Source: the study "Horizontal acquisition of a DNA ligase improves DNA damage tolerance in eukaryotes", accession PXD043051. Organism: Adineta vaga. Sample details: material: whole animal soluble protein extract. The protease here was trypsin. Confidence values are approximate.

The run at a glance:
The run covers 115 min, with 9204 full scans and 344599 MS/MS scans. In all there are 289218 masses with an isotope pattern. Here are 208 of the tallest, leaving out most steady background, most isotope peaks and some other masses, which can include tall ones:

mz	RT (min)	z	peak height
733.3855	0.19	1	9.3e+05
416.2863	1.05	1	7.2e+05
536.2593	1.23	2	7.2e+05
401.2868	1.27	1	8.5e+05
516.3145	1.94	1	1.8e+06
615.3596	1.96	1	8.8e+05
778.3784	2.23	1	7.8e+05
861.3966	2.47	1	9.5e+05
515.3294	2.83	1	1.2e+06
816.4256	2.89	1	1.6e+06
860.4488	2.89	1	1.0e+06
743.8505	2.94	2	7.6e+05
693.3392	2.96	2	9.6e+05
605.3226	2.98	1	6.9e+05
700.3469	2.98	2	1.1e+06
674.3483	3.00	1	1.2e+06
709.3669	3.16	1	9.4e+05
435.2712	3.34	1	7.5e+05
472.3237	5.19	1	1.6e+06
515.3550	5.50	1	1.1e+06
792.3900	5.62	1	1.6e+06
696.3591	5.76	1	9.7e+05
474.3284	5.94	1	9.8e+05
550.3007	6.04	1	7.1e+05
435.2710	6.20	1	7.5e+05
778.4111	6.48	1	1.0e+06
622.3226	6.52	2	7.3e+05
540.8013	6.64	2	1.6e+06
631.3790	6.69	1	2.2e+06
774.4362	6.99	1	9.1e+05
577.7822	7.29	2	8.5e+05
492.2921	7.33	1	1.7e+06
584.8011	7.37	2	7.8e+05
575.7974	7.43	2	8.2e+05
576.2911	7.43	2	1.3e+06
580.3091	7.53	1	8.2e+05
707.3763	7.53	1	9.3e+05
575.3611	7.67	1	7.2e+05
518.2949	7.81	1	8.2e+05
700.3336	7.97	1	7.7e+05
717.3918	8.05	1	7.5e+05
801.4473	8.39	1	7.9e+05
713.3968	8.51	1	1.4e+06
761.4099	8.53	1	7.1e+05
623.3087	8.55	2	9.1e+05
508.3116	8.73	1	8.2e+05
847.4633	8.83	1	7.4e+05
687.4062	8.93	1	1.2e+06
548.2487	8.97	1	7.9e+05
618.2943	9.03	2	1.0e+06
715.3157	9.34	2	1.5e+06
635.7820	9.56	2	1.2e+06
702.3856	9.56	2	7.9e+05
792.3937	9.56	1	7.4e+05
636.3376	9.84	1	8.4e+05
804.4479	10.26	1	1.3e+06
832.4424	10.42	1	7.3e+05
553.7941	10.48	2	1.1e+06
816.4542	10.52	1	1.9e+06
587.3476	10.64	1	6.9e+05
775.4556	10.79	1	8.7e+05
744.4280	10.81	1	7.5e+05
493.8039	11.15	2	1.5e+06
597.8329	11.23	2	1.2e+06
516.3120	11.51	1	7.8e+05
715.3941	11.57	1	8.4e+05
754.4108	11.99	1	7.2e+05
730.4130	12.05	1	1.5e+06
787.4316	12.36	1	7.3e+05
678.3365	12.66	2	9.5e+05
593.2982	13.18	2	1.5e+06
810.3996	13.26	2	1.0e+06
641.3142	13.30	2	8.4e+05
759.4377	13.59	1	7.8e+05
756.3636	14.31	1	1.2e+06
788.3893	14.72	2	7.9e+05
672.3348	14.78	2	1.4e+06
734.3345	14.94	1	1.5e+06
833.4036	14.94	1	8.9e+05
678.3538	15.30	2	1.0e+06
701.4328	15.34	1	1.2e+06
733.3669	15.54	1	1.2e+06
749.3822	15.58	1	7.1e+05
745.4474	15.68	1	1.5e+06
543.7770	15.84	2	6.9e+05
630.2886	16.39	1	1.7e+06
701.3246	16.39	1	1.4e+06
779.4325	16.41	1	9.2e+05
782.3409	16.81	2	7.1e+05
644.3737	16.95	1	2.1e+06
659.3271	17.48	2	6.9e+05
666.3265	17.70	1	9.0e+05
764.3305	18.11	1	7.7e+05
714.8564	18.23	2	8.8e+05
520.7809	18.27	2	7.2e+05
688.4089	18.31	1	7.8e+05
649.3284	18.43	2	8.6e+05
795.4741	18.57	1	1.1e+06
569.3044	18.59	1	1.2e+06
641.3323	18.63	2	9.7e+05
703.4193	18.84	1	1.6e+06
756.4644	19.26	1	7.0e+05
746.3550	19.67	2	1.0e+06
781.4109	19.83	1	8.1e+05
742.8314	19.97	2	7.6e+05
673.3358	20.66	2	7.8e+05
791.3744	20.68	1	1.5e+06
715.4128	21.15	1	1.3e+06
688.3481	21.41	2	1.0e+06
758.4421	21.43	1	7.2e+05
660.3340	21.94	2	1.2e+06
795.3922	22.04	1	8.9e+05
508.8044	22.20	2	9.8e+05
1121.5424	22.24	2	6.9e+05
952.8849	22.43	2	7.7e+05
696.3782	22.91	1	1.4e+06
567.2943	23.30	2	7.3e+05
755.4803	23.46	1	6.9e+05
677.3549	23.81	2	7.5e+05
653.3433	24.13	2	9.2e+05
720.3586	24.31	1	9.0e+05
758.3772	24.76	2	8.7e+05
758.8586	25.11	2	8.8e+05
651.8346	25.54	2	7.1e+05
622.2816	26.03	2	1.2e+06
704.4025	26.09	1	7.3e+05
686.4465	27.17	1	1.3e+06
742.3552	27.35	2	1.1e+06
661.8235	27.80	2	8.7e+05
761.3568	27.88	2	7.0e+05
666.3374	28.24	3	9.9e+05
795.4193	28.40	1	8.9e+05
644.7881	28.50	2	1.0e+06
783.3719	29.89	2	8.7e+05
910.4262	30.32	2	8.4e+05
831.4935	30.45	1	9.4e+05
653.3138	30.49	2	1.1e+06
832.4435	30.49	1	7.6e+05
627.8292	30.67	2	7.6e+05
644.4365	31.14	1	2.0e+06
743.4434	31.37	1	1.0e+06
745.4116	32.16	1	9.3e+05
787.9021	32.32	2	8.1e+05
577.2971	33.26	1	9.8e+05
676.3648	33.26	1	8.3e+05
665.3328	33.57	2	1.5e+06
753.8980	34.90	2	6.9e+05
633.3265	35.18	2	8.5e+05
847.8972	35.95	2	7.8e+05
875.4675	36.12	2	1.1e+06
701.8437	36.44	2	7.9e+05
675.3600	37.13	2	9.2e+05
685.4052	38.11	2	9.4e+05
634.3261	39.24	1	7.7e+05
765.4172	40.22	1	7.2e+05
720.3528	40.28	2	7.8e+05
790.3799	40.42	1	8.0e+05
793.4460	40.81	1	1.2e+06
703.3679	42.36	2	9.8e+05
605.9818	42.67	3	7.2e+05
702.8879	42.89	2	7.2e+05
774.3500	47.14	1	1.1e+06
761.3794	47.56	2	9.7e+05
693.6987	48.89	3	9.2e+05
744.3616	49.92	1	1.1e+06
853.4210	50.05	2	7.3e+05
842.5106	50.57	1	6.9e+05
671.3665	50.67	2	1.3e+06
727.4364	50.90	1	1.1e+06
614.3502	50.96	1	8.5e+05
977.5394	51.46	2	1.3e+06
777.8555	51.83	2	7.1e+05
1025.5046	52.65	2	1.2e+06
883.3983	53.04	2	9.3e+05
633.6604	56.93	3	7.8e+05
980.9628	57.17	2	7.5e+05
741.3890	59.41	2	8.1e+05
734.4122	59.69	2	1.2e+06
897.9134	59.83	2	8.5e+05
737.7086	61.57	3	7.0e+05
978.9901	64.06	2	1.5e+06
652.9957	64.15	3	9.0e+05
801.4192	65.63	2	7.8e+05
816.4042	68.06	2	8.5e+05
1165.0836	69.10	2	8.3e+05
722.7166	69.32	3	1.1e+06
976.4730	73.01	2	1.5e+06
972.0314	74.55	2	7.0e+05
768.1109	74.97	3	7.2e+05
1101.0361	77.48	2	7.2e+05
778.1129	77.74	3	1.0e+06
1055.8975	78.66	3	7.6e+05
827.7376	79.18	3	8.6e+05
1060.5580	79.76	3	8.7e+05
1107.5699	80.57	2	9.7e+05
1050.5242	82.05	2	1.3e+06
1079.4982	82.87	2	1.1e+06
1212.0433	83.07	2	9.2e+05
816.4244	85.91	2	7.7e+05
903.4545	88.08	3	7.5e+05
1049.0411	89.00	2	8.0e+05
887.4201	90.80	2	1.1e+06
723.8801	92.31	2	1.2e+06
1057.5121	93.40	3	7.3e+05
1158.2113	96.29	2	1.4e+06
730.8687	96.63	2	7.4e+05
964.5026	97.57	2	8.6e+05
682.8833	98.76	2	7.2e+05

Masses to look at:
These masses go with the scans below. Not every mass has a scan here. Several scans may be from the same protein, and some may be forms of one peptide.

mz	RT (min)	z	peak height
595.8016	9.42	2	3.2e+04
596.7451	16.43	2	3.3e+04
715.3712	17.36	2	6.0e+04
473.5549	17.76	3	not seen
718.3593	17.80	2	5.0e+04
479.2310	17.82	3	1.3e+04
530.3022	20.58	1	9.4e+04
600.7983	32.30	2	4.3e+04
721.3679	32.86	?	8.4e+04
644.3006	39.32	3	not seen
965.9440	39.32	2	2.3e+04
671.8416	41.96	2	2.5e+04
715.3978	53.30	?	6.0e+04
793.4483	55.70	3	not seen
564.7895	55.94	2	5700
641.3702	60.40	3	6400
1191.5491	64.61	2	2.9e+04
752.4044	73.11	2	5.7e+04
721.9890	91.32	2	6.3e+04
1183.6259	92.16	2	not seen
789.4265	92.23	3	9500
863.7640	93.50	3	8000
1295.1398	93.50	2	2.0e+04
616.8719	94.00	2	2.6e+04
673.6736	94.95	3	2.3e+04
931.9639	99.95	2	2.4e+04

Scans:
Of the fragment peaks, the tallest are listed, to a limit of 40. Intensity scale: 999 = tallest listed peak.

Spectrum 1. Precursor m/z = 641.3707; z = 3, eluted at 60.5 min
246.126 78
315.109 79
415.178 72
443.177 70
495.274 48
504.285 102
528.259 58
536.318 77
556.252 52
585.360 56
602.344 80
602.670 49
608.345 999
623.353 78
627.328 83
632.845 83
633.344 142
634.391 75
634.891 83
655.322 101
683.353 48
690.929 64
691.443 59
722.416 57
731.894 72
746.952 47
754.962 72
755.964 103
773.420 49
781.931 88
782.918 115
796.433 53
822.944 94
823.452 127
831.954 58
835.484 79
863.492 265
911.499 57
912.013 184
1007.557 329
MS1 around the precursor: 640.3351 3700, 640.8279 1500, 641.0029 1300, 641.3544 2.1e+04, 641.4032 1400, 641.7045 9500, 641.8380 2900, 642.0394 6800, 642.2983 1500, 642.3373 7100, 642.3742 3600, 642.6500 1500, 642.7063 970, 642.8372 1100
Candidate sequences:
1. VPGC[Propionamide]QVVLGDRPVGITLK (35%)
From: TraB domain-containing protein (EDS130_LOCUS35016, A0A814IHI4, Adineta ricciae), if the peptide is right
Peaks accounted for: 634.391 y12++, 863.492 y16++, 912.013 y17++, 608.345 y17+++, 556.252 b5, 655.322 b6, 831.954 b16++, 822.944 b16-H2O++, 528.259 a5, 627.328 a6, 634.891 y12++ isotope, 823.452 b16-H2O++ isotope

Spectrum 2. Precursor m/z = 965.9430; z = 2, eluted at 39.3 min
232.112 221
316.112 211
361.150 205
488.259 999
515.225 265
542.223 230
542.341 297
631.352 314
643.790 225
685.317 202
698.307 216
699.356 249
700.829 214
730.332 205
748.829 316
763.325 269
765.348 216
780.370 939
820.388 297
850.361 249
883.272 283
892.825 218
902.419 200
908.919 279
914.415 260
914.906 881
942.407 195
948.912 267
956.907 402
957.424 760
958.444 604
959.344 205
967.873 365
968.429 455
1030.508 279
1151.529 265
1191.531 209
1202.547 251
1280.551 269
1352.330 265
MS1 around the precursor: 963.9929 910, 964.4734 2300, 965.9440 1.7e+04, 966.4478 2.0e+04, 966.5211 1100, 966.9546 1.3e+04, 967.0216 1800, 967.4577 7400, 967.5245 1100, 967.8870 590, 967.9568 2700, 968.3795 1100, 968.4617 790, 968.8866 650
Candidate sequences:
1. NWNSNLGDHIEYGQQR (90%)
From: Uncharacterized protein (IZO911_LOCUS27897, A0A814W471, Adineta steineri)
Peaks accounted for: 488.259 y4, 780.370 y6, 1030.508 y8, 1202.547 y10, 908.919 y15++, 1151.529 b10, 1280.551 b11, 763.325 y6-NH3, 957.424 p-NH3++

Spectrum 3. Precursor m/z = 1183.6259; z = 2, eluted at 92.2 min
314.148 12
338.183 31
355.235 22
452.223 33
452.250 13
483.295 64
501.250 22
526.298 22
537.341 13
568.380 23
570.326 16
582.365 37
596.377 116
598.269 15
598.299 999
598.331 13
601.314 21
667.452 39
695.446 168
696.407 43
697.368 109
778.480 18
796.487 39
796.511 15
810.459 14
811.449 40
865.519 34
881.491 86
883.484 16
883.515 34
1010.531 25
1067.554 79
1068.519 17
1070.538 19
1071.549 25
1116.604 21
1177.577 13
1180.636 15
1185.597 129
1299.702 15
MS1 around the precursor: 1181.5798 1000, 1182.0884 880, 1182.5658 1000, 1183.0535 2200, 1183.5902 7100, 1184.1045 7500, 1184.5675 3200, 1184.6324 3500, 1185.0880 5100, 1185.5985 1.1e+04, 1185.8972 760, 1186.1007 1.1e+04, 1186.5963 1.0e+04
Candidate sequences:
1. ILQQLVTSGDMIGEALVPYYR (95%)
From: Uncharacterized protein (IZO911_LOCUS27897, A0A814W471, Adineta steineri)
Peaks accounted for: 338.183 y2, 501.250 y3, 598.299 y4, 697.368 y5, 810.459 y6, 881.491 y7, 1010.531 y8, 1067.554 y9, 1180.636 y10, 1070.538 y19++, 355.235 b3, 483.295 b4, 596.377 b5, 695.446 b6, 796.487 b7, 1299.702 b12, 778.480 b7-H2O, 865.519 b8-H2O, 568.380 a5, 667.452 a6

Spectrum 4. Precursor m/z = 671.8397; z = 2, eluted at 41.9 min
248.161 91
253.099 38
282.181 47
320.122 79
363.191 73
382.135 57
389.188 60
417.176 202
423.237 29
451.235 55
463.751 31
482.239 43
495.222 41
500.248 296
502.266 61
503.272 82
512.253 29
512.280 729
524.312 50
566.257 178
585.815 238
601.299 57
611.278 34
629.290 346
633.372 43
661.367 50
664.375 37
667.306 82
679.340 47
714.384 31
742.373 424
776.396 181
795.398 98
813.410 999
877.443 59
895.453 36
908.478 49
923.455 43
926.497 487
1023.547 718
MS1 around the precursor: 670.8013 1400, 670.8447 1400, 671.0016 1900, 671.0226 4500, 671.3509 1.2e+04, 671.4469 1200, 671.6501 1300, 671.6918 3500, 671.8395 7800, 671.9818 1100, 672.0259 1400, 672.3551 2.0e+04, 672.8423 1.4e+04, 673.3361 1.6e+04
Candidate sequences:
1. GDFPIALEHDTK (99%)
From: Uncharacterized protein (IZO911_LOCUS27897, A0A814W471, Adineta steineri)
Peaks accounted for: 248.161 y2, 363.191 y3, 500.248 y4, 629.290 y5, 742.373 y6, 813.410 y7, 926.497 y8, 463.751 y8++, 1023.547 y9, 512.280 y9++, 585.815 y10++, 320.122 b3, 417.176 b4, 601.299 b6, 714.384 b7, 482.239 y4-H2O, 611.278 y5-H2O, 795.398 y7-H2O, 908.478 y8-H2O, 503.272 y9-H2O++, 512.253 b5-H2O, 282.181 internal-PIA, 382.135 internal-EHD, 451.235 internal-ALEH, 495.222 internal-LEHD, 524.312 internal-PIALE, 661.367 internal-PIALEH

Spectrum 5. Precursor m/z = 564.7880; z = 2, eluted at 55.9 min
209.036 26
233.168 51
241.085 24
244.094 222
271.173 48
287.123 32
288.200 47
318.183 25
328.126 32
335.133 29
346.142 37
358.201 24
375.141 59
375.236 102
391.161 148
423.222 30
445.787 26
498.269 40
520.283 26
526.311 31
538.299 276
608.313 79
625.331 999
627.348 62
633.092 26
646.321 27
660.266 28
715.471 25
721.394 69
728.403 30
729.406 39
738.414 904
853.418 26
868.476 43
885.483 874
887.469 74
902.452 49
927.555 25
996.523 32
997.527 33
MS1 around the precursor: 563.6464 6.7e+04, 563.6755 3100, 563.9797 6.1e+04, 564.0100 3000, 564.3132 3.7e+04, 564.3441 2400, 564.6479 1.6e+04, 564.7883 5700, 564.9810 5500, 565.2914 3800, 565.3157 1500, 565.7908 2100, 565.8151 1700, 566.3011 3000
Candidate sequences:
1. DQFLSYSLR (98%)
From: TraB domain-containing protein (EDS130_LOCUS35016, A0A814IHI4, Adineta ricciae)
Peaks accounted for: 288.200 y2, 375.236 y3, 538.299 y4, 625.331 y5, 738.414 y6, 885.483 y7, 244.094 b2, 391.161 b3, 271.173 y2-NH3, 721.394 y6-NH3, 996.523 y8-NH3, 498.269 y8-H2O++, 997.527 y8-NH3 isotope

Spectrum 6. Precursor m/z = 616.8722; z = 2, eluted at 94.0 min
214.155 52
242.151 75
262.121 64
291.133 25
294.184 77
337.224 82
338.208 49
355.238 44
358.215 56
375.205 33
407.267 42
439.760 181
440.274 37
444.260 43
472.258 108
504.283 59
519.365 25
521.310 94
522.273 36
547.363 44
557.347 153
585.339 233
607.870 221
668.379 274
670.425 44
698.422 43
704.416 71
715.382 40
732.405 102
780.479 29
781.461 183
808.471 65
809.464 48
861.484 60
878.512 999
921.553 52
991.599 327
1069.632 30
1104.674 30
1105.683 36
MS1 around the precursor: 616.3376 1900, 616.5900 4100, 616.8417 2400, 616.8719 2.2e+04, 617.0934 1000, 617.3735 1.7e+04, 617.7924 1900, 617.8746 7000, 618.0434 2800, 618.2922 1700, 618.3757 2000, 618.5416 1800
Candidate sequences:
1. QILPIFNLFK (99%)
From: Uncharacterized protein (IZO911_LOCUS27897, A0A814W471, Adineta steineri)
Peaks accounted for: 294.184 y2, 407.267 y3, 521.310 y4, 668.379 y5, 781.461 y6, 878.512 y7, 439.760 y7++, 991.599 y8, 1104.674 y9, 242.151 b2, 355.238 b3, 504.283 y4-NH3, 861.484 y7-NH3, 337.224 b3-H2O, 338.208 b3-NH3, 547.363 b5-H2O, 808.471 b7-H2O, 809.464 b7-NH3, 921.553 b8-H2O, 214.155 a2, 607.870 p-H2O++, 262.121 internal-FN, 358.215 internal-PIF, 375.205 internal-IFN, 472.258 internal-PIFN, 522.273 internal-FNLF, 585.339 internal-PIFNL, 1105.683 y9 isotope

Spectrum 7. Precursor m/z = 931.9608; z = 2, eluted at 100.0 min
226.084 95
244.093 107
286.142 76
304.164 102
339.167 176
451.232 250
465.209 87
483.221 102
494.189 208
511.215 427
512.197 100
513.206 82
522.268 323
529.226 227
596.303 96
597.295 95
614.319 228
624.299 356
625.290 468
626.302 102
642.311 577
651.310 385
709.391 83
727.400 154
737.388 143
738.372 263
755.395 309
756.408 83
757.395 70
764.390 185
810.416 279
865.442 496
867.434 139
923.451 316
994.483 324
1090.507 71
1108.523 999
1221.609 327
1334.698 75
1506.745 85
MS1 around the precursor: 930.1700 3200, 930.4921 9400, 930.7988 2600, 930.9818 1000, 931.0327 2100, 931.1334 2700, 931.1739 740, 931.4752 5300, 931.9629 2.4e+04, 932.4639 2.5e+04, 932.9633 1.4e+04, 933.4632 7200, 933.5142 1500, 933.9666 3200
Candidate sequences:
1. ENLGDLINETLEAFER (50%)
2. ENIGDLINETLEAFER (50%)
I/L variants: identical fragment masses.
From: Uncharacterized protein (IZO911_LOCUS27897, A0A814W471, Adineta steineri)
Peaks accounted for under the best match: 304.164 y2, 451.232 y3, 522.268 y4, 651.310 y5, 764.390 y6, 865.442 y7, 994.483 y8, 1108.523 y9, 1221.609 y10, 1334.698 y11, 1506.745 y13, 810.416 y14++, 867.434 y15++, 244.093 b2, 529.226 b5, 642.311 b6, 755.395 b7, 1090.507 y9-H2O, 226.084 b2-H2O, 339.167 b3-H2O, 511.215 b5-H2O, 512.197 b5-NH3, 624.299 b6-H2O, 625.290 b6-NH3, 737.388 b7-H2O, 738.372 b7-NH3, 614.319 a6, 727.400 a7, 923.451 p-NH3++, 286.142 internal-LGD

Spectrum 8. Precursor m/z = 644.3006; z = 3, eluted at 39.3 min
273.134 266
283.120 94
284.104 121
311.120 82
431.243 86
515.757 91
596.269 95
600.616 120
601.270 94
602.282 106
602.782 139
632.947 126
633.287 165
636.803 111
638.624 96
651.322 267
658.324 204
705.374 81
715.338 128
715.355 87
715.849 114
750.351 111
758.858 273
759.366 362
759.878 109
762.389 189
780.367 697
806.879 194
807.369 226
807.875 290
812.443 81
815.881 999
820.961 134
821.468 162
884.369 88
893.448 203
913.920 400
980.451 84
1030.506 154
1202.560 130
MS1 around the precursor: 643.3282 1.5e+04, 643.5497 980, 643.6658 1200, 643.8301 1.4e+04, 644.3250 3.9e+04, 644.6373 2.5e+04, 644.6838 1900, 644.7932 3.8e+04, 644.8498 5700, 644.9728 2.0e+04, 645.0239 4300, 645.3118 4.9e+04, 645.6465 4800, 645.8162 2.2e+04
Same neutral mass as scan 2, at another charge and at about the same time. Recurring here: scan 2's y6, y8 and y10.
Candidate sequences:
1. NWNSNLGDHIEYGQQR (99%)
From: Uncharacterized protein (IZO911_LOCUS27897, A0A814W471, Adineta steineri)
Peaks accounted for: 651.322 y5, 780.367 y6, 893.448 y7, 1030.506 y8, 515.757 y8++, 1202.560 y10, 658.324 y11++, 715.338 y12++, 758.858 y13++, 815.881 y14++, 750.351 y13-NH3++, 806.879 y14-H2O++, 807.369 y14-NH3++, 283.120 b2-H2O, 284.104 b2-NH3, 273.134 a2, 638.624 p-NH3+++, 759.366 y13++ isotope, 807.875 y14-NH3++ isotope

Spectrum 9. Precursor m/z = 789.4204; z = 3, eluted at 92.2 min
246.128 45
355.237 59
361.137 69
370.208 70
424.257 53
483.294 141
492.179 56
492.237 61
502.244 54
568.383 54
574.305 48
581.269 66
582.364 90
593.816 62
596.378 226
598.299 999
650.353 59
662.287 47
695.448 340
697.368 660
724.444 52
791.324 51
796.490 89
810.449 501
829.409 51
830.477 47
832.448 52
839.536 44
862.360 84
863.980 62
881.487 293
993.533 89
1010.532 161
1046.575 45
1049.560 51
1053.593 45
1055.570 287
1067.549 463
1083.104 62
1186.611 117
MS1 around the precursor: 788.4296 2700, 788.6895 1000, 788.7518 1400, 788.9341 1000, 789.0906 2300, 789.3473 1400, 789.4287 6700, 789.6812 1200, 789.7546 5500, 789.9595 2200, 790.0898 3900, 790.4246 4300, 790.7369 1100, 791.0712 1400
The same neutral mass as scan 3, in a different charge state and at about the same time. Recurring here: scan 3's b6, b7, y4, y5, y6, y7, y8 and y9.
Candidate sequences:
1. ILQQLVTSGDMIGEALVPYYR (99%)
From: Uncharacterized protein (IZO911_LOCUS27897, A0A814W471, Adineta steineri)
Peaks accounted for: 598.299 y4, 697.368 y5, 810.449 y6, 881.487 y7, 1010.532 y8, 1067.549 y9, 355.237 b3, 483.294 b4, 596.378 b5, 695.448 b6, 796.490 b7, 1055.570 b10, 1186.611 b11, 581.269 y4-NH3, 1049.560 y9-H2O, 568.383 a5, 361.137 internal-TSGD, 370.208 internal-LQQ

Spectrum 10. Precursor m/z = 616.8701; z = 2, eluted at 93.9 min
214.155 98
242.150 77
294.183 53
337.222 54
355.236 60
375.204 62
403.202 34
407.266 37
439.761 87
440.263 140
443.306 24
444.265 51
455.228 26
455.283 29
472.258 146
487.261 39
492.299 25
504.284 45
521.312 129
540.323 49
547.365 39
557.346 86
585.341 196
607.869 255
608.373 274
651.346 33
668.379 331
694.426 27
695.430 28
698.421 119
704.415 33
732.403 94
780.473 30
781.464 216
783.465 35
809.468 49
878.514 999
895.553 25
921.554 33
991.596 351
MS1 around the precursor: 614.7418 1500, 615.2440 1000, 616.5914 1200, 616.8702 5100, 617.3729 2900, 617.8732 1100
The same precursor as scan 6 and at about the same time. Recurring here: that scan's y2, y3, y4, y5, y6, y7, y7++ and y8.
Candidate sequences:
1. QILPIFNLFK (90%)
From: Uncharacterized protein (IZO911_LOCUS27897, A0A814W471, Adineta steineri)
Peaks accounted for: 294.183 y2, 407.266 y3, 521.312 y4, 668.379 y5, 781.464 y6, 878.514 y7, 439.761 y7++, 991.596 y8, 242.150 b2, 355.236 b3, 504.284 y4-NH3, 651.346 y5-NH3, 337.222 b3-H2O, 547.365 b5-H2O, 694.426 b6-H2O, 809.468 b7-NH3, 921.554 b8-H2O, 214.155 a2, 607.869 p-H2O++, 375.204 internal-IFN, 472.258 internal-PIFN, 585.341 internal-PIFNL, 608.373 p-H2O++ isotope

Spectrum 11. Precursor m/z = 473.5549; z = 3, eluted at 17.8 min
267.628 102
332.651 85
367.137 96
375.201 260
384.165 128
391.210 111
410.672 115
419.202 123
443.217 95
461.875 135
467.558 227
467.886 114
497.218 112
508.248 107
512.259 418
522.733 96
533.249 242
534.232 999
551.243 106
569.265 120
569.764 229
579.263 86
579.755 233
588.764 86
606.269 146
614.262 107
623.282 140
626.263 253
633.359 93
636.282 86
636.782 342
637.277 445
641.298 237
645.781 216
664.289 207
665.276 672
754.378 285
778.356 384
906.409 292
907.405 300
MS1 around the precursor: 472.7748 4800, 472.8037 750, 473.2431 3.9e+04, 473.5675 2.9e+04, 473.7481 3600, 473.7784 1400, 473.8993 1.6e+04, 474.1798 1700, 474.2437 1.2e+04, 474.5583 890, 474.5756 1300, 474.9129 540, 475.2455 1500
Candidate sequences:
1. [Gln->pyro-Glu]-QGIHDMLEHGGNK (99%)
From: Uncharacterized protein (IZO911_LOCUS27897, A0A814W471, Adineta steineri)
Peaks accounted for: 375.201 y4, 512.259 y5, 641.298 y6, 754.378 y7, 443.217 y8++, 569.265 y10++, 419.202 b4, 534.232 b5, 665.276 b6, 778.356 b7, 907.405 b8, 522.733 b9++, 551.243 b10++, 579.755 b11++, 636.782 b12++, 623.282 y6-H2O, 391.210 a4, 637.277 a6, 467.558 p-H2O+++, 467.886 p-NH3+++, 497.218 internal-IHDM

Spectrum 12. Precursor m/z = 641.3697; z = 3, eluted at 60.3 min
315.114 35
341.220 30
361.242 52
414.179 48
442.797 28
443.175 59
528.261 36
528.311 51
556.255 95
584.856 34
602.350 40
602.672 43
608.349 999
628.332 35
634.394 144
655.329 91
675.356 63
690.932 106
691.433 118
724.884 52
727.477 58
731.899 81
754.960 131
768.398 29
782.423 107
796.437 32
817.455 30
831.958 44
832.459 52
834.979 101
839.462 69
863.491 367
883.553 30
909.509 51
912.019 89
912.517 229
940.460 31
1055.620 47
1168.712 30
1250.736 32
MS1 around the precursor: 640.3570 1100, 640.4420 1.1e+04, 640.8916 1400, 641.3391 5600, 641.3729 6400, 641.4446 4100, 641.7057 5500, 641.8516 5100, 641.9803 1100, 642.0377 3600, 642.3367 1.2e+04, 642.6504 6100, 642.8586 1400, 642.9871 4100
Candidate sequences:
1. VPGC[Propionamide]QVVLGDRPVGITLK (75%)
From: TraB domain-containing protein (EDS130_LOCUS35016, A0A814IHI4, Adineta ricciae), if the peptide is right
Peaks accounted for: 361.242 y3, 727.477 y7, 1055.620 y10, 528.311 y10++, 1168.712 y11, 584.856 y11++, 634.394 y12++, 834.979 y15++, 863.491 y16++, 912.019 y17++, 608.349 y17+++, 556.255 b5, 655.329 b6, 724.884 b14++, 831.958 b16++, 1250.736 y12-NH3, 528.261 a5, 832.459 b16++ isotope

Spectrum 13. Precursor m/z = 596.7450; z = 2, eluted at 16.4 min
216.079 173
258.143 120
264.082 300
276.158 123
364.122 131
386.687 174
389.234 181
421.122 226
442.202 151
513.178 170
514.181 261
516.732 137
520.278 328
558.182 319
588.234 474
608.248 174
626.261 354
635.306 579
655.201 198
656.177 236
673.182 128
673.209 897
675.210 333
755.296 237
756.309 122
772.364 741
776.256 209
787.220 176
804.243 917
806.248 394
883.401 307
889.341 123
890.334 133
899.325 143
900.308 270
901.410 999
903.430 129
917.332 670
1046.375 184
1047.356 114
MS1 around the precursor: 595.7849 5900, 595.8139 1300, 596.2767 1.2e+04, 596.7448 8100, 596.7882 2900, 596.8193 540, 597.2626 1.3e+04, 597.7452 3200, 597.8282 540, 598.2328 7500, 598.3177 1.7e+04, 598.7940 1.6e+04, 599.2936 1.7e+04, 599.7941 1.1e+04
Candidate sequences:
1. C[Carbamidomethyl]MEHDMLEK (99%)
From: TraB domain-containing protein (EDS130_LOCUS35016, A0A814IHI4, Adineta ricciae)
Peaks accounted for: 276.158 y2, 389.234 y3, 520.278 y4, 635.306 y5, 772.364 y6, 386.687 y6++, 901.410 y7, 516.732 y8++, 421.122 b3, 558.182 b4, 673.209 b5, 804.243 b6, 917.332 b7, 1046.375 b8, 258.143 y2-H2O, 883.401 y7-H2O, 442.202 y7-H2O++, 655.201 b5-H2O, 899.325 b7-H2O, 264.082 a2, 776.256 a6, 889.341 a7, 588.234 p-NH3++, 513.178 internal-MEHD

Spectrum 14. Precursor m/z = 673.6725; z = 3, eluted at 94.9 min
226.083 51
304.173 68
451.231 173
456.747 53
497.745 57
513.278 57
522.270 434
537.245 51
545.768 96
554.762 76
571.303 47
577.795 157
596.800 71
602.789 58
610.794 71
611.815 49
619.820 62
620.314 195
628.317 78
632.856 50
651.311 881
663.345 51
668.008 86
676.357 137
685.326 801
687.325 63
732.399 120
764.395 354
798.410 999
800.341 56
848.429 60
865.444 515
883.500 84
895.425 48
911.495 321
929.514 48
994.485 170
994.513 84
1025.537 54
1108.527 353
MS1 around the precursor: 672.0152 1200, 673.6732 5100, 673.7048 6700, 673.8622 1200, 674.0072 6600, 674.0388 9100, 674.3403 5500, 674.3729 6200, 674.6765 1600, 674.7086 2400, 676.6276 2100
Candidate sequences:
1. RENLGDLINETLEAFER (50%)
2. RENIGDLINETLEAFER (50%)
I/L variants: identical fragment masses.
From: Uncharacterized protein (IZO911_LOCUS27897, A0A814W471, Adineta steineri)
Peaks accounted for under the best match: 451.231 y3, 522.270 y4, 651.311 y5, 764.395 y6, 865.444 y7, 994.485 y8, 497.745 y8++, 1108.527 y9, 554.762 y9++, 513.278 b4, 685.326 b6, 798.410 b7, 911.495 b8, 1025.537 b9, 577.795 b10++, 628.317 b11++, 883.500 a8

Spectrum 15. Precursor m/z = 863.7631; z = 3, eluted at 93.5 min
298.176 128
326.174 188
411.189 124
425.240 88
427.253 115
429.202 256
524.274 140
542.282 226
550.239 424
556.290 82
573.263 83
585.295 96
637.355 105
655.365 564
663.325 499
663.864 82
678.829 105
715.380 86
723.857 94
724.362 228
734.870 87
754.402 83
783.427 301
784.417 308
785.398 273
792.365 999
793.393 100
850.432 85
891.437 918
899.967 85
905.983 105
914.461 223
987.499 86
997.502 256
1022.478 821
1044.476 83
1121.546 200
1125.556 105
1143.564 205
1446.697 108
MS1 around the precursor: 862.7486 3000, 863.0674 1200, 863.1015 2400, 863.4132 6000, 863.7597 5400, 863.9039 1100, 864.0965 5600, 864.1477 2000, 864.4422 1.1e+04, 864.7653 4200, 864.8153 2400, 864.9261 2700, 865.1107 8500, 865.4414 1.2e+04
Candidate sequences:
1. EVAEIIQMTQPDIVMVELC[Carbamidomethyl]QSR (99%)
From: a variant or close relative of TraB domain-containing protein (EDS130_LOCUS35016, A0A814IHI4, Adineta ricciae)
Peaks accounted for: 550.239 y4, 663.325 y5, 792.365 y6, 891.437 y7, 1022.478 y8, 1121.546 y9, 1446.697 y12, 723.857 y12++, 429.202 b4, 542.282 b5, 655.365 b6, 783.427 b7, 914.461 b8, 1143.564 b10, 411.189 b4-H2O, 524.274 b5-H2O, 637.355 b6-H2O, 997.502 b9-H2O, 1125.556 b10-H2O, 326.174 internal-PDI, 425.240 internal-PDIV, 427.253 internal-AEII

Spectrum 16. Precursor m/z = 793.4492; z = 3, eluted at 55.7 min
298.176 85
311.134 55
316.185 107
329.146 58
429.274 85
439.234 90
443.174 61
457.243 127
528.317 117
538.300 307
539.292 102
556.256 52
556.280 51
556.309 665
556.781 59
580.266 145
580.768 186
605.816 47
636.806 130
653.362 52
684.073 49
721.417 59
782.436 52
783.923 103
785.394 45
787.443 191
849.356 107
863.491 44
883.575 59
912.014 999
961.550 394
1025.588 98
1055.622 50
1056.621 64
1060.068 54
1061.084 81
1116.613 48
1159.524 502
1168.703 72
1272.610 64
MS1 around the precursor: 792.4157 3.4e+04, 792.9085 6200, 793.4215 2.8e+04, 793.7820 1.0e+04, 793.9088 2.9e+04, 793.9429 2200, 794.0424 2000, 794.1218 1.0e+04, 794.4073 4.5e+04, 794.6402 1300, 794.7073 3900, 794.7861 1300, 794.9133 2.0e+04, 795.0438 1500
Candidate sequences:
1. EAQKVPGC[Propionamide]QVVLGDRPVGITLK (35%)
From: TraB domain-containing protein (EDS130_LOCUS35016, A0A814IHI4, Adineta ricciae), if the peptide is right
Peaks accounted for: 883.575 y8, 1055.622 y10, 528.317 y10++, 1168.703 y11, 863.491 y16++, 912.014 y17++, 961.550 y18++, 1025.588 y19++, 329.146 b3, 457.243 b4, 556.309 b5, 653.362 b6, 556.280 b10++, 605.816 b11++, 1060.068 b20++, 1116.613 b21++, 311.134 b3-H2O, 439.234 b4-H2O, 538.300 b5-H2O, 787.443 p-H2O+++, 556.256 internal-PGC[Propionamide]QV, 556.781 b10++ isotope, 1056.621 y10 isotope

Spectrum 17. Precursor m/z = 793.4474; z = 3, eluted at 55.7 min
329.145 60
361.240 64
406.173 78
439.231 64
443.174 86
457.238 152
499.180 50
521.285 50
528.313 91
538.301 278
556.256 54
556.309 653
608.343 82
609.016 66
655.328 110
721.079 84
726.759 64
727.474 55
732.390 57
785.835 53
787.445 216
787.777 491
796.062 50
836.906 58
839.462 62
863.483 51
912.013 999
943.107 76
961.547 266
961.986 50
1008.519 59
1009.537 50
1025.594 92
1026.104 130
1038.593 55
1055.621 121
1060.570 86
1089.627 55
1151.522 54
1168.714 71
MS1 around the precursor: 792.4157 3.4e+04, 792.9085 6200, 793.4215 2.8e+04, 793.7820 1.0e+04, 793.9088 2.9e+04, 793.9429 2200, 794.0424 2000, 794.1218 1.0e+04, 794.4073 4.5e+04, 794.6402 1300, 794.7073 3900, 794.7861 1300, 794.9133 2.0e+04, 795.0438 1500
Candidate sequences:
1. EAQKVPGC[Propionamide]QVVLGDRPVGITLK (35%)
From: TraB domain-containing protein (EDS130_LOCUS35016, A0A814IHI4, Adineta ricciae), if the peptide is right
Peaks accounted for: 361.240 y3, 727.474 y7, 1055.621 y10, 528.313 y10++, 1168.714 y11, 863.483 y16++, 912.013 y17++, 961.547 y18++, 1025.594 y19++, 1089.627 y20++, 329.145 b3, 457.238 b4, 556.309 b5, 1009.537 b19++, 1038.593 y10-NH3, 439.231 b4-H2O, 538.301 b5-H2O, 787.445 p-H2O+++, 787.777 p-NH3+++, 556.256 internal-PGC[Propionamide]QV, 1026.104 y19++ isotope

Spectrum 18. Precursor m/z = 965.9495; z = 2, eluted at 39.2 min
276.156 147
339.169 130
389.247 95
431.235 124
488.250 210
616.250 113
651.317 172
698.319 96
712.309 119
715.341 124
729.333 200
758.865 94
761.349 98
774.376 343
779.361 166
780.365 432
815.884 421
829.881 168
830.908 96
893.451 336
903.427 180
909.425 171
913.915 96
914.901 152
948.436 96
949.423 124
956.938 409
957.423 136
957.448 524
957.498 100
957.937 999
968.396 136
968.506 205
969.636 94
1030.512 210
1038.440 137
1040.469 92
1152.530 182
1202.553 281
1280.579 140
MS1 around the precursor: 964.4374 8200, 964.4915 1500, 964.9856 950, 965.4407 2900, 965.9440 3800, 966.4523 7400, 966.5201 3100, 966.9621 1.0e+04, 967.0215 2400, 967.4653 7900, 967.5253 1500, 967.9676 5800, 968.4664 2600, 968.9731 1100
Same neutral mass as scan 8, in a different charge state and at about the same time. The peaks in common include that scan's y5, y6, y7, y8, y10, y12++, y13++ and y14++.
Candidate sequences:
1. NWNSNLGDHIEYGQQR (99%)
From: Uncharacterized protein (IZO911_LOCUS27897, A0A814W471, Adineta steineri)
Peaks accounted for: 431.235 y3, 488.250 y4, 651.317 y5, 780.365 y6, 893.451 y7, 1030.512 y8, 1202.553 y10, 715.341 y12++, 758.865 y13++, 815.884 y14++, 616.250 b5, 729.333 b6, 1038.440 b9, 1280.579 b11, 712.309 b6-NH3, 956.938 p-H2O++, 957.423 p-NH3++, 957.448 p-H2O++ isotope

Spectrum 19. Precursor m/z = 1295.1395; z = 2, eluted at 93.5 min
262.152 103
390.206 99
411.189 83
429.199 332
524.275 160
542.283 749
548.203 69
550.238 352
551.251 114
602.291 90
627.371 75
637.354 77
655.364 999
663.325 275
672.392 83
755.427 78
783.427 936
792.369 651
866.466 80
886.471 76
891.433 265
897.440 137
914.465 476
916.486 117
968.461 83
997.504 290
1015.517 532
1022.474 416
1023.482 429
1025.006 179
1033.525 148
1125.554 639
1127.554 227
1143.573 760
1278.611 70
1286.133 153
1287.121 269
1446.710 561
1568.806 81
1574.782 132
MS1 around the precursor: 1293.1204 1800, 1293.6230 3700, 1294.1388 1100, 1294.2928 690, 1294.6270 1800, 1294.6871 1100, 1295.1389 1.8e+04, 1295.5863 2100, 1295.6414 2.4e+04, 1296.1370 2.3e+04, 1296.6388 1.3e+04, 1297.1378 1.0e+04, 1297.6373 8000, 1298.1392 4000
The same neutral mass as scan 15, at another charge and at about the same time. Recurring here: that scan's b8, b10, y4, y5, y6, y7, y8 and y12.
Candidate sequences:
1. EVAEIIQMTQPDIVMVELC[Carbamidomethyl]QSR (99%)
From: a variant or close relative of TraB domain-containing protein (EDS130_LOCUS35016, A0A814IHI4, Adineta ricciae)
Peaks accounted for: 262.152 y2, 390.206 y3, 550.238 y4, 663.325 y5, 792.369 y6, 891.433 y7, 1022.474 y8, 1446.710 y12, 1574.782 y13, 429.199 b4, 542.283 b5, 655.364 b6, 783.427 b7, 914.465 b8, 1015.517 b9, 1143.573 b10, 411.189 b4-H2O, 524.275 b5-H2O, 637.354 b6-H2O, 897.440 b8-NH3, 997.504 b9-H2O, 1125.554 b10-H2O, 627.371 a6, 755.427 a7, 886.471 a8, 1286.133 p-H2O++, 1023.482 y8 isotope

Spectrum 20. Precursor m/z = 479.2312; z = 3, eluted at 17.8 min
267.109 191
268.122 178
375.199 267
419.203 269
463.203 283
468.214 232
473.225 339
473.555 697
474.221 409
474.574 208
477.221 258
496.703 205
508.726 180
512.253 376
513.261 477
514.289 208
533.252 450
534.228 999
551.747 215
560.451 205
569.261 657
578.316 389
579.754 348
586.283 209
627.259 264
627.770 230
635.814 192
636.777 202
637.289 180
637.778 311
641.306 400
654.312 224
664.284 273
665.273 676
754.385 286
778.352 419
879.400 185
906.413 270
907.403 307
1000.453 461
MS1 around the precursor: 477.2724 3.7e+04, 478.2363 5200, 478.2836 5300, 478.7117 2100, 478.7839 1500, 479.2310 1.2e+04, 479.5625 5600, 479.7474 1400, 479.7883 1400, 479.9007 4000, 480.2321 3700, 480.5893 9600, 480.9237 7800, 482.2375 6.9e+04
Against scan 11, this peptide measures about 17.03 Da heavier. Recurring here: scan 11's y4, y6, y7 and y10++.
Candidate sequences:
1. QGIHDMLEHGGNK (99%)
From: Uncharacterized protein (IZO911_LOCUS27897, A0A814W471, Adineta steineri)
Peaks accounted for: 375.199 y4, 641.306 y6, 754.385 y7, 1000.453 y9, 569.261 y10++, 654.312 y12++, 419.203 b4-NH3, 533.252 b5-H2O, 534.228 b5-NH3, 664.284 b6-H2O, 665.273 b6-NH3, 778.352 b7-NH3, 906.413 b8-H2O, 907.403 b8-NH3, 579.754 b11-NH3++, 636.777 b12-NH3++, 473.225 p-H2O+++, 473.555 p-NH3+++, 267.109 internal-EH

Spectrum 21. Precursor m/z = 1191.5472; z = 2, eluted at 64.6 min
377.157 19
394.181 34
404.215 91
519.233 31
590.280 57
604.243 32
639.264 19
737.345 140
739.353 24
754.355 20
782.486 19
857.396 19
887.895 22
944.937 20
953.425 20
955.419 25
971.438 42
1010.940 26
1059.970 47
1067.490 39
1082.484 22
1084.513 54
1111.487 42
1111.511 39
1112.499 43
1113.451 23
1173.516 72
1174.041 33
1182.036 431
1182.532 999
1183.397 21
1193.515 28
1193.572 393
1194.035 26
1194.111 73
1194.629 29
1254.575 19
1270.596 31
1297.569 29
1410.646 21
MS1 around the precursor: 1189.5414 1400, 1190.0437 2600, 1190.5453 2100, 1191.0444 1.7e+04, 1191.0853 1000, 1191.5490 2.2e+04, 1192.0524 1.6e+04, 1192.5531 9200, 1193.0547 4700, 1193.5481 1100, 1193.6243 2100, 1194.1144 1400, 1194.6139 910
Candidate sequences: none found

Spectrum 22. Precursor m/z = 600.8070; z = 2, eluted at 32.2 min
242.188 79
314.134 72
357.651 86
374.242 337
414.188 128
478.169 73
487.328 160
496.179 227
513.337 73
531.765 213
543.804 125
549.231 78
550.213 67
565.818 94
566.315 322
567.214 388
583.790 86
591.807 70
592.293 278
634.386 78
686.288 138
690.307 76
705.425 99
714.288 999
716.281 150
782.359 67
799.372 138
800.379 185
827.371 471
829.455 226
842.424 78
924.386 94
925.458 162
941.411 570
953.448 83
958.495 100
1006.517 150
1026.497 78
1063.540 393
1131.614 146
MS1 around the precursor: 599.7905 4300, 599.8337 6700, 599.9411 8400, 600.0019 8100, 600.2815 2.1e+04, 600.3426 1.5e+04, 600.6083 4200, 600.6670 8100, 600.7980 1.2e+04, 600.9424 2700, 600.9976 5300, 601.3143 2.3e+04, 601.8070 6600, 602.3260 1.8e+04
Candidate sequences:
1. HGGEDAFINIK (99%)
From: Uncharacterized protein (IZO911_LOCUS27897, A0A814W471, Adineta steineri)
Peaks accounted for: 374.242 y3, 487.328 y4, 634.386 y5, 705.425 y6, 1006.517 y9, 1063.540 y10, 496.179 b5, 567.214 b6, 714.288 b7, 357.651 b7++, 827.371 b8, 414.188 b8++, 941.411 b9, 242.188 y2-H2O, 478.169 b5-H2O, 924.386 b9-NH3, 686.288 a7, 799.372 a8, 591.807 p-H2O++, 592.293 p-NH3++

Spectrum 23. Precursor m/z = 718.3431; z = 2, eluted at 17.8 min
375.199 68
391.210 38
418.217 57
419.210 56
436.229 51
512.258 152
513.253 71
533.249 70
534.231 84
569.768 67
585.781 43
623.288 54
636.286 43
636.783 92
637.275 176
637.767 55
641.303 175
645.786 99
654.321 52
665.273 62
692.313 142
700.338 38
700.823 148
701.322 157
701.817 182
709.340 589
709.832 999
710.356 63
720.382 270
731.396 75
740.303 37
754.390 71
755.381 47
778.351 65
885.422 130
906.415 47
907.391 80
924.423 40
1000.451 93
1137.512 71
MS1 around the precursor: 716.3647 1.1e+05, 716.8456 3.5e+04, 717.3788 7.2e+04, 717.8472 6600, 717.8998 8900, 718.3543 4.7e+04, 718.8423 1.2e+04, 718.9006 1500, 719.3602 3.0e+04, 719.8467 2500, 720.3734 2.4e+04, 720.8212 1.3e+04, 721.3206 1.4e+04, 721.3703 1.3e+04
Same neutral mass as scan 20, at another charge and at about the same time. The peaks in common include scan 20's y4, y6, y7, y9 and y12++.
Candidate sequences:
1. QGIHDMLEHGGNK (99%)
From: Uncharacterized protein (IZO911_LOCUS27897, A0A814W471, Adineta steineri)
Peaks accounted for: 375.199 y4, 512.258 y5, 641.303 y6, 754.390 y7, 885.422 y8, 1000.451 y9, 1137.512 y10, 654.321 y12++, 436.229 b4, 924.423 b8, 623.288 y6-H2O, 418.217 b4-H2O, 419.210 b4-NH3, 533.249 b5-H2O, 534.231 b5-NH3, 665.273 b6-NH3, 778.351 b7-NH3, 906.415 b8-H2O, 907.391 b8-NH3, 636.286 b12-H2O++, 636.783 b12-NH3++, 709.340 p-H2O++, 709.832 p-NH3++

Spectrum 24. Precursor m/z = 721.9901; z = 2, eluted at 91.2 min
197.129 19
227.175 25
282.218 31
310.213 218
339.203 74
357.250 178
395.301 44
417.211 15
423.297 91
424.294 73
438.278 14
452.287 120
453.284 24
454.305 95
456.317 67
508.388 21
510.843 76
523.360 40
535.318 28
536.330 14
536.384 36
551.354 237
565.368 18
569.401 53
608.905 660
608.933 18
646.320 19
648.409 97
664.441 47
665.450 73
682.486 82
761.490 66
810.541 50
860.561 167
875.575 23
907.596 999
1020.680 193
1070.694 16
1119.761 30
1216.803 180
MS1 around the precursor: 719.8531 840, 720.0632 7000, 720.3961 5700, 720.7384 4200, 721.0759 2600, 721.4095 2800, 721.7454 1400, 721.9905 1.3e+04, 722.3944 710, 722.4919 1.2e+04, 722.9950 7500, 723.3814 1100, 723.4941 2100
Candidate sequences:
1. ILPVIPQLIVPIK (99%)
From: Uncharacterized protein (IZO911_LOCUS27897, A0A814W471, Adineta steineri)
Peaks accounted for: 357.250 y3, 456.317 y4, 569.401 y5, 682.486 y6, 810.541 y7, 907.596 y8, 454.305 y8++, 1020.680 y9, 510.843 y9++, 1119.761 y10, 1216.803 y11, 608.905 y11++, 665.450 y12++, 227.175 b2, 423.297 b4, 536.384 b5, 761.490 b7, 395.301 a4, 508.388 a5, 197.129 internal-PV, 310.213 internal-LPV, 339.203 internal-IPQ, 452.287 internal-IPQL, 551.354 internal-PQLIV, 648.409 internal-PVIPQL

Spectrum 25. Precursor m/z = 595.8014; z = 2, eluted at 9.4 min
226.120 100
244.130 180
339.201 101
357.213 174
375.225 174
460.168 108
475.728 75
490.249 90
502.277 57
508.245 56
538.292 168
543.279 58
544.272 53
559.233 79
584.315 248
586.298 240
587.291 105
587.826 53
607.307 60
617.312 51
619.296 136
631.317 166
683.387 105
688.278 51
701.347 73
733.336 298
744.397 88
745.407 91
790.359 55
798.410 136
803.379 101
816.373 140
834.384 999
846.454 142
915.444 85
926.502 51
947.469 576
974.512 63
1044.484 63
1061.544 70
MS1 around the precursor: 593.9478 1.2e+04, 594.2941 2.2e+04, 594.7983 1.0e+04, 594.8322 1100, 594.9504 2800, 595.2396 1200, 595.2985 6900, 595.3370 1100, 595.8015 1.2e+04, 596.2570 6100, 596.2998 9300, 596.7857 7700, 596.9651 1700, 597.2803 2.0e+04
Candidate sequences:
1. DKITNEDVEK (99%)
From: TraB domain-containing protein (EDS130_LOCUS35016, A0A814IHI4, Adineta ricciae)
Peaks accounted for: 375.225 y3, 490.249 y4, 619.296 y5, 733.336 y6, 834.384 y7, 947.469 y8, 538.292 y9++, 244.130 b2, 357.213 b3, 701.347 b6, 816.373 b7, 915.444 b8, 1044.484 b9, 226.120 b2-H2O, 339.201 b3-H2O, 587.291 p-NH3++, 460.168 internal-TNED

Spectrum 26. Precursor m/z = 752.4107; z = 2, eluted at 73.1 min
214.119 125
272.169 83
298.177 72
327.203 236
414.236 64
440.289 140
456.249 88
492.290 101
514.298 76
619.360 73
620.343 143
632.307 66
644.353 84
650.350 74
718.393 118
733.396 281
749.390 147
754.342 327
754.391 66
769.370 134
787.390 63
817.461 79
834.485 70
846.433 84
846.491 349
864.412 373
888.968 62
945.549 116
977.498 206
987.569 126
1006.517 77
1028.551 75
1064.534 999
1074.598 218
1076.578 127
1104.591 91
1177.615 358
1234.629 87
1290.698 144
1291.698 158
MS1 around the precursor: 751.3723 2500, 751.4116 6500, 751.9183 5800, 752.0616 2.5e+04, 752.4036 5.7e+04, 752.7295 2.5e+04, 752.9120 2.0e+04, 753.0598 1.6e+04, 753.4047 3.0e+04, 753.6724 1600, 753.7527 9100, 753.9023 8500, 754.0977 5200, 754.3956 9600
Candidate sequences:
1. VNILSLDEQTLMK (99%)
From: a variant or close relative of TraB domain-containing protein (EDS130_LOCUS35016, A0A814IHI4, Adineta ricciae)
Peaks accounted for: 492.290 y4, 620.343 y5, 749.390 y6, 864.412 y7, 977.498 y8, 1064.534 y9, 1177.615 y10, 1290.698 y11, 214.119 b2, 327.203 b3, 440.289 b4, 1291.698 y11 isotope

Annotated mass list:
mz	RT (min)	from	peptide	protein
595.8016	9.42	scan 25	DKITNEDVEK	TraB domain-containing protein (A0A814IHI4)
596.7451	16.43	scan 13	C[Carbamidomethyl]MEHDMLEK	TraB domain-containing protein (A0A814IHI4)
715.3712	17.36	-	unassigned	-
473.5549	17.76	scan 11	[Gln->pyro-Glu]-QGIHDMLEHGGNK	Uncharacterized protein (A0A814W471)
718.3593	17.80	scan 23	QGIHDMLEHGGNK	Uncharacterized protein (A0A814W471)
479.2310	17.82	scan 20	QGIHDMLEHGGNK	Uncharacterized protein (A0A814W471)
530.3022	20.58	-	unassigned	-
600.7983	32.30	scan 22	HGGEDAFINIK	Uncharacterized protein (A0A814W471)
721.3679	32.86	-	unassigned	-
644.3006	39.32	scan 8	NWNSNLGDHIEYGQQR	Uncharacterized protein (A0A814W471)
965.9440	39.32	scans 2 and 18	NWNSNLGDHIEYGQQR	Uncharacterized protein (A0A814W471)
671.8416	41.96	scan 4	GDFPIALEHDTK	Uncharacterized protein (A0A814W471)
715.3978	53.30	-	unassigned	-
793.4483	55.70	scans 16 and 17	EAQKVPGC[Propionamide]QVVLGDRPVGITLK (only a guess)	TraB domain-containing protein (A0A814IHI4), if the peptide is right
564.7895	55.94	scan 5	DQFLSYSLR	TraB domain-containing protein (A0A814IHI4)
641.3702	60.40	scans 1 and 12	VPGC[Propionamide]QVVLGDRPVGITLK (uncertain)	TraB domain-containing protein (A0A814IHI4), if the peptide is right
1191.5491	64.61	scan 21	unassigned	-
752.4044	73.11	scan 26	VNILSLDEQTLMK	a variant or close relative of TraB domain-containing protein (A0A814IHI4)
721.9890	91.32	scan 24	ILPVIPQLIVPIK	Uncharacterized protein (A0A814W471)
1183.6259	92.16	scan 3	ILQQLVTSGDMIGEALVPYYR	Uncharacterized protein (A0A814W471)
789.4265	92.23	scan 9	ILQQLVTSGDMIGEALVPYYR	Uncharacterized protein (A0A814W471)
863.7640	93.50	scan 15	EVAEIIQMTQPDIVMVELC[Carbamidomethyl]QSR	a variant or close relative of TraB domain-containing protein (A0A814IHI4)
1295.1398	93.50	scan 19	EVAEIIQMTQPDIVMVELC[Carbamidomethyl]QSR	a variant or close relative of TraB domain-containing protein (A0A814IHI4)
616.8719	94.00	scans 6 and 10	QILPIFNLFK	Uncharacterized protein (A0A814W471)
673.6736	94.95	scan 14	RENLGDLINETLEAFER (I or L uncertain)	Uncharacterized protein (A0A814W471)
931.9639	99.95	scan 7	ENLGDLINETLEAFER (I or L uncertain)	Uncharacterized protein (A0A814W471)

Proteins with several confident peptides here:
- Scans 2, 3, 4, 6, 7, 8, 9, 10, 11, 14, 18, 20, 22, 23 and 24: 9 peptides of Uncharacterized protein (IZO911_LOCUS27897, A0A814W471, Adineta steineri). These scans cover residues 63-74, 113-138 and 155-229 of its 241 residues.
- Scans 5, 13, 15, 19, 25 and 26: 5 peptides of TraB domain-containing protein (EDS130_LOCUS35016, A0A814IHI4, Adineta ricciae) or of its close relatives. Scans 1, 12, 16 and 17 may belong here too.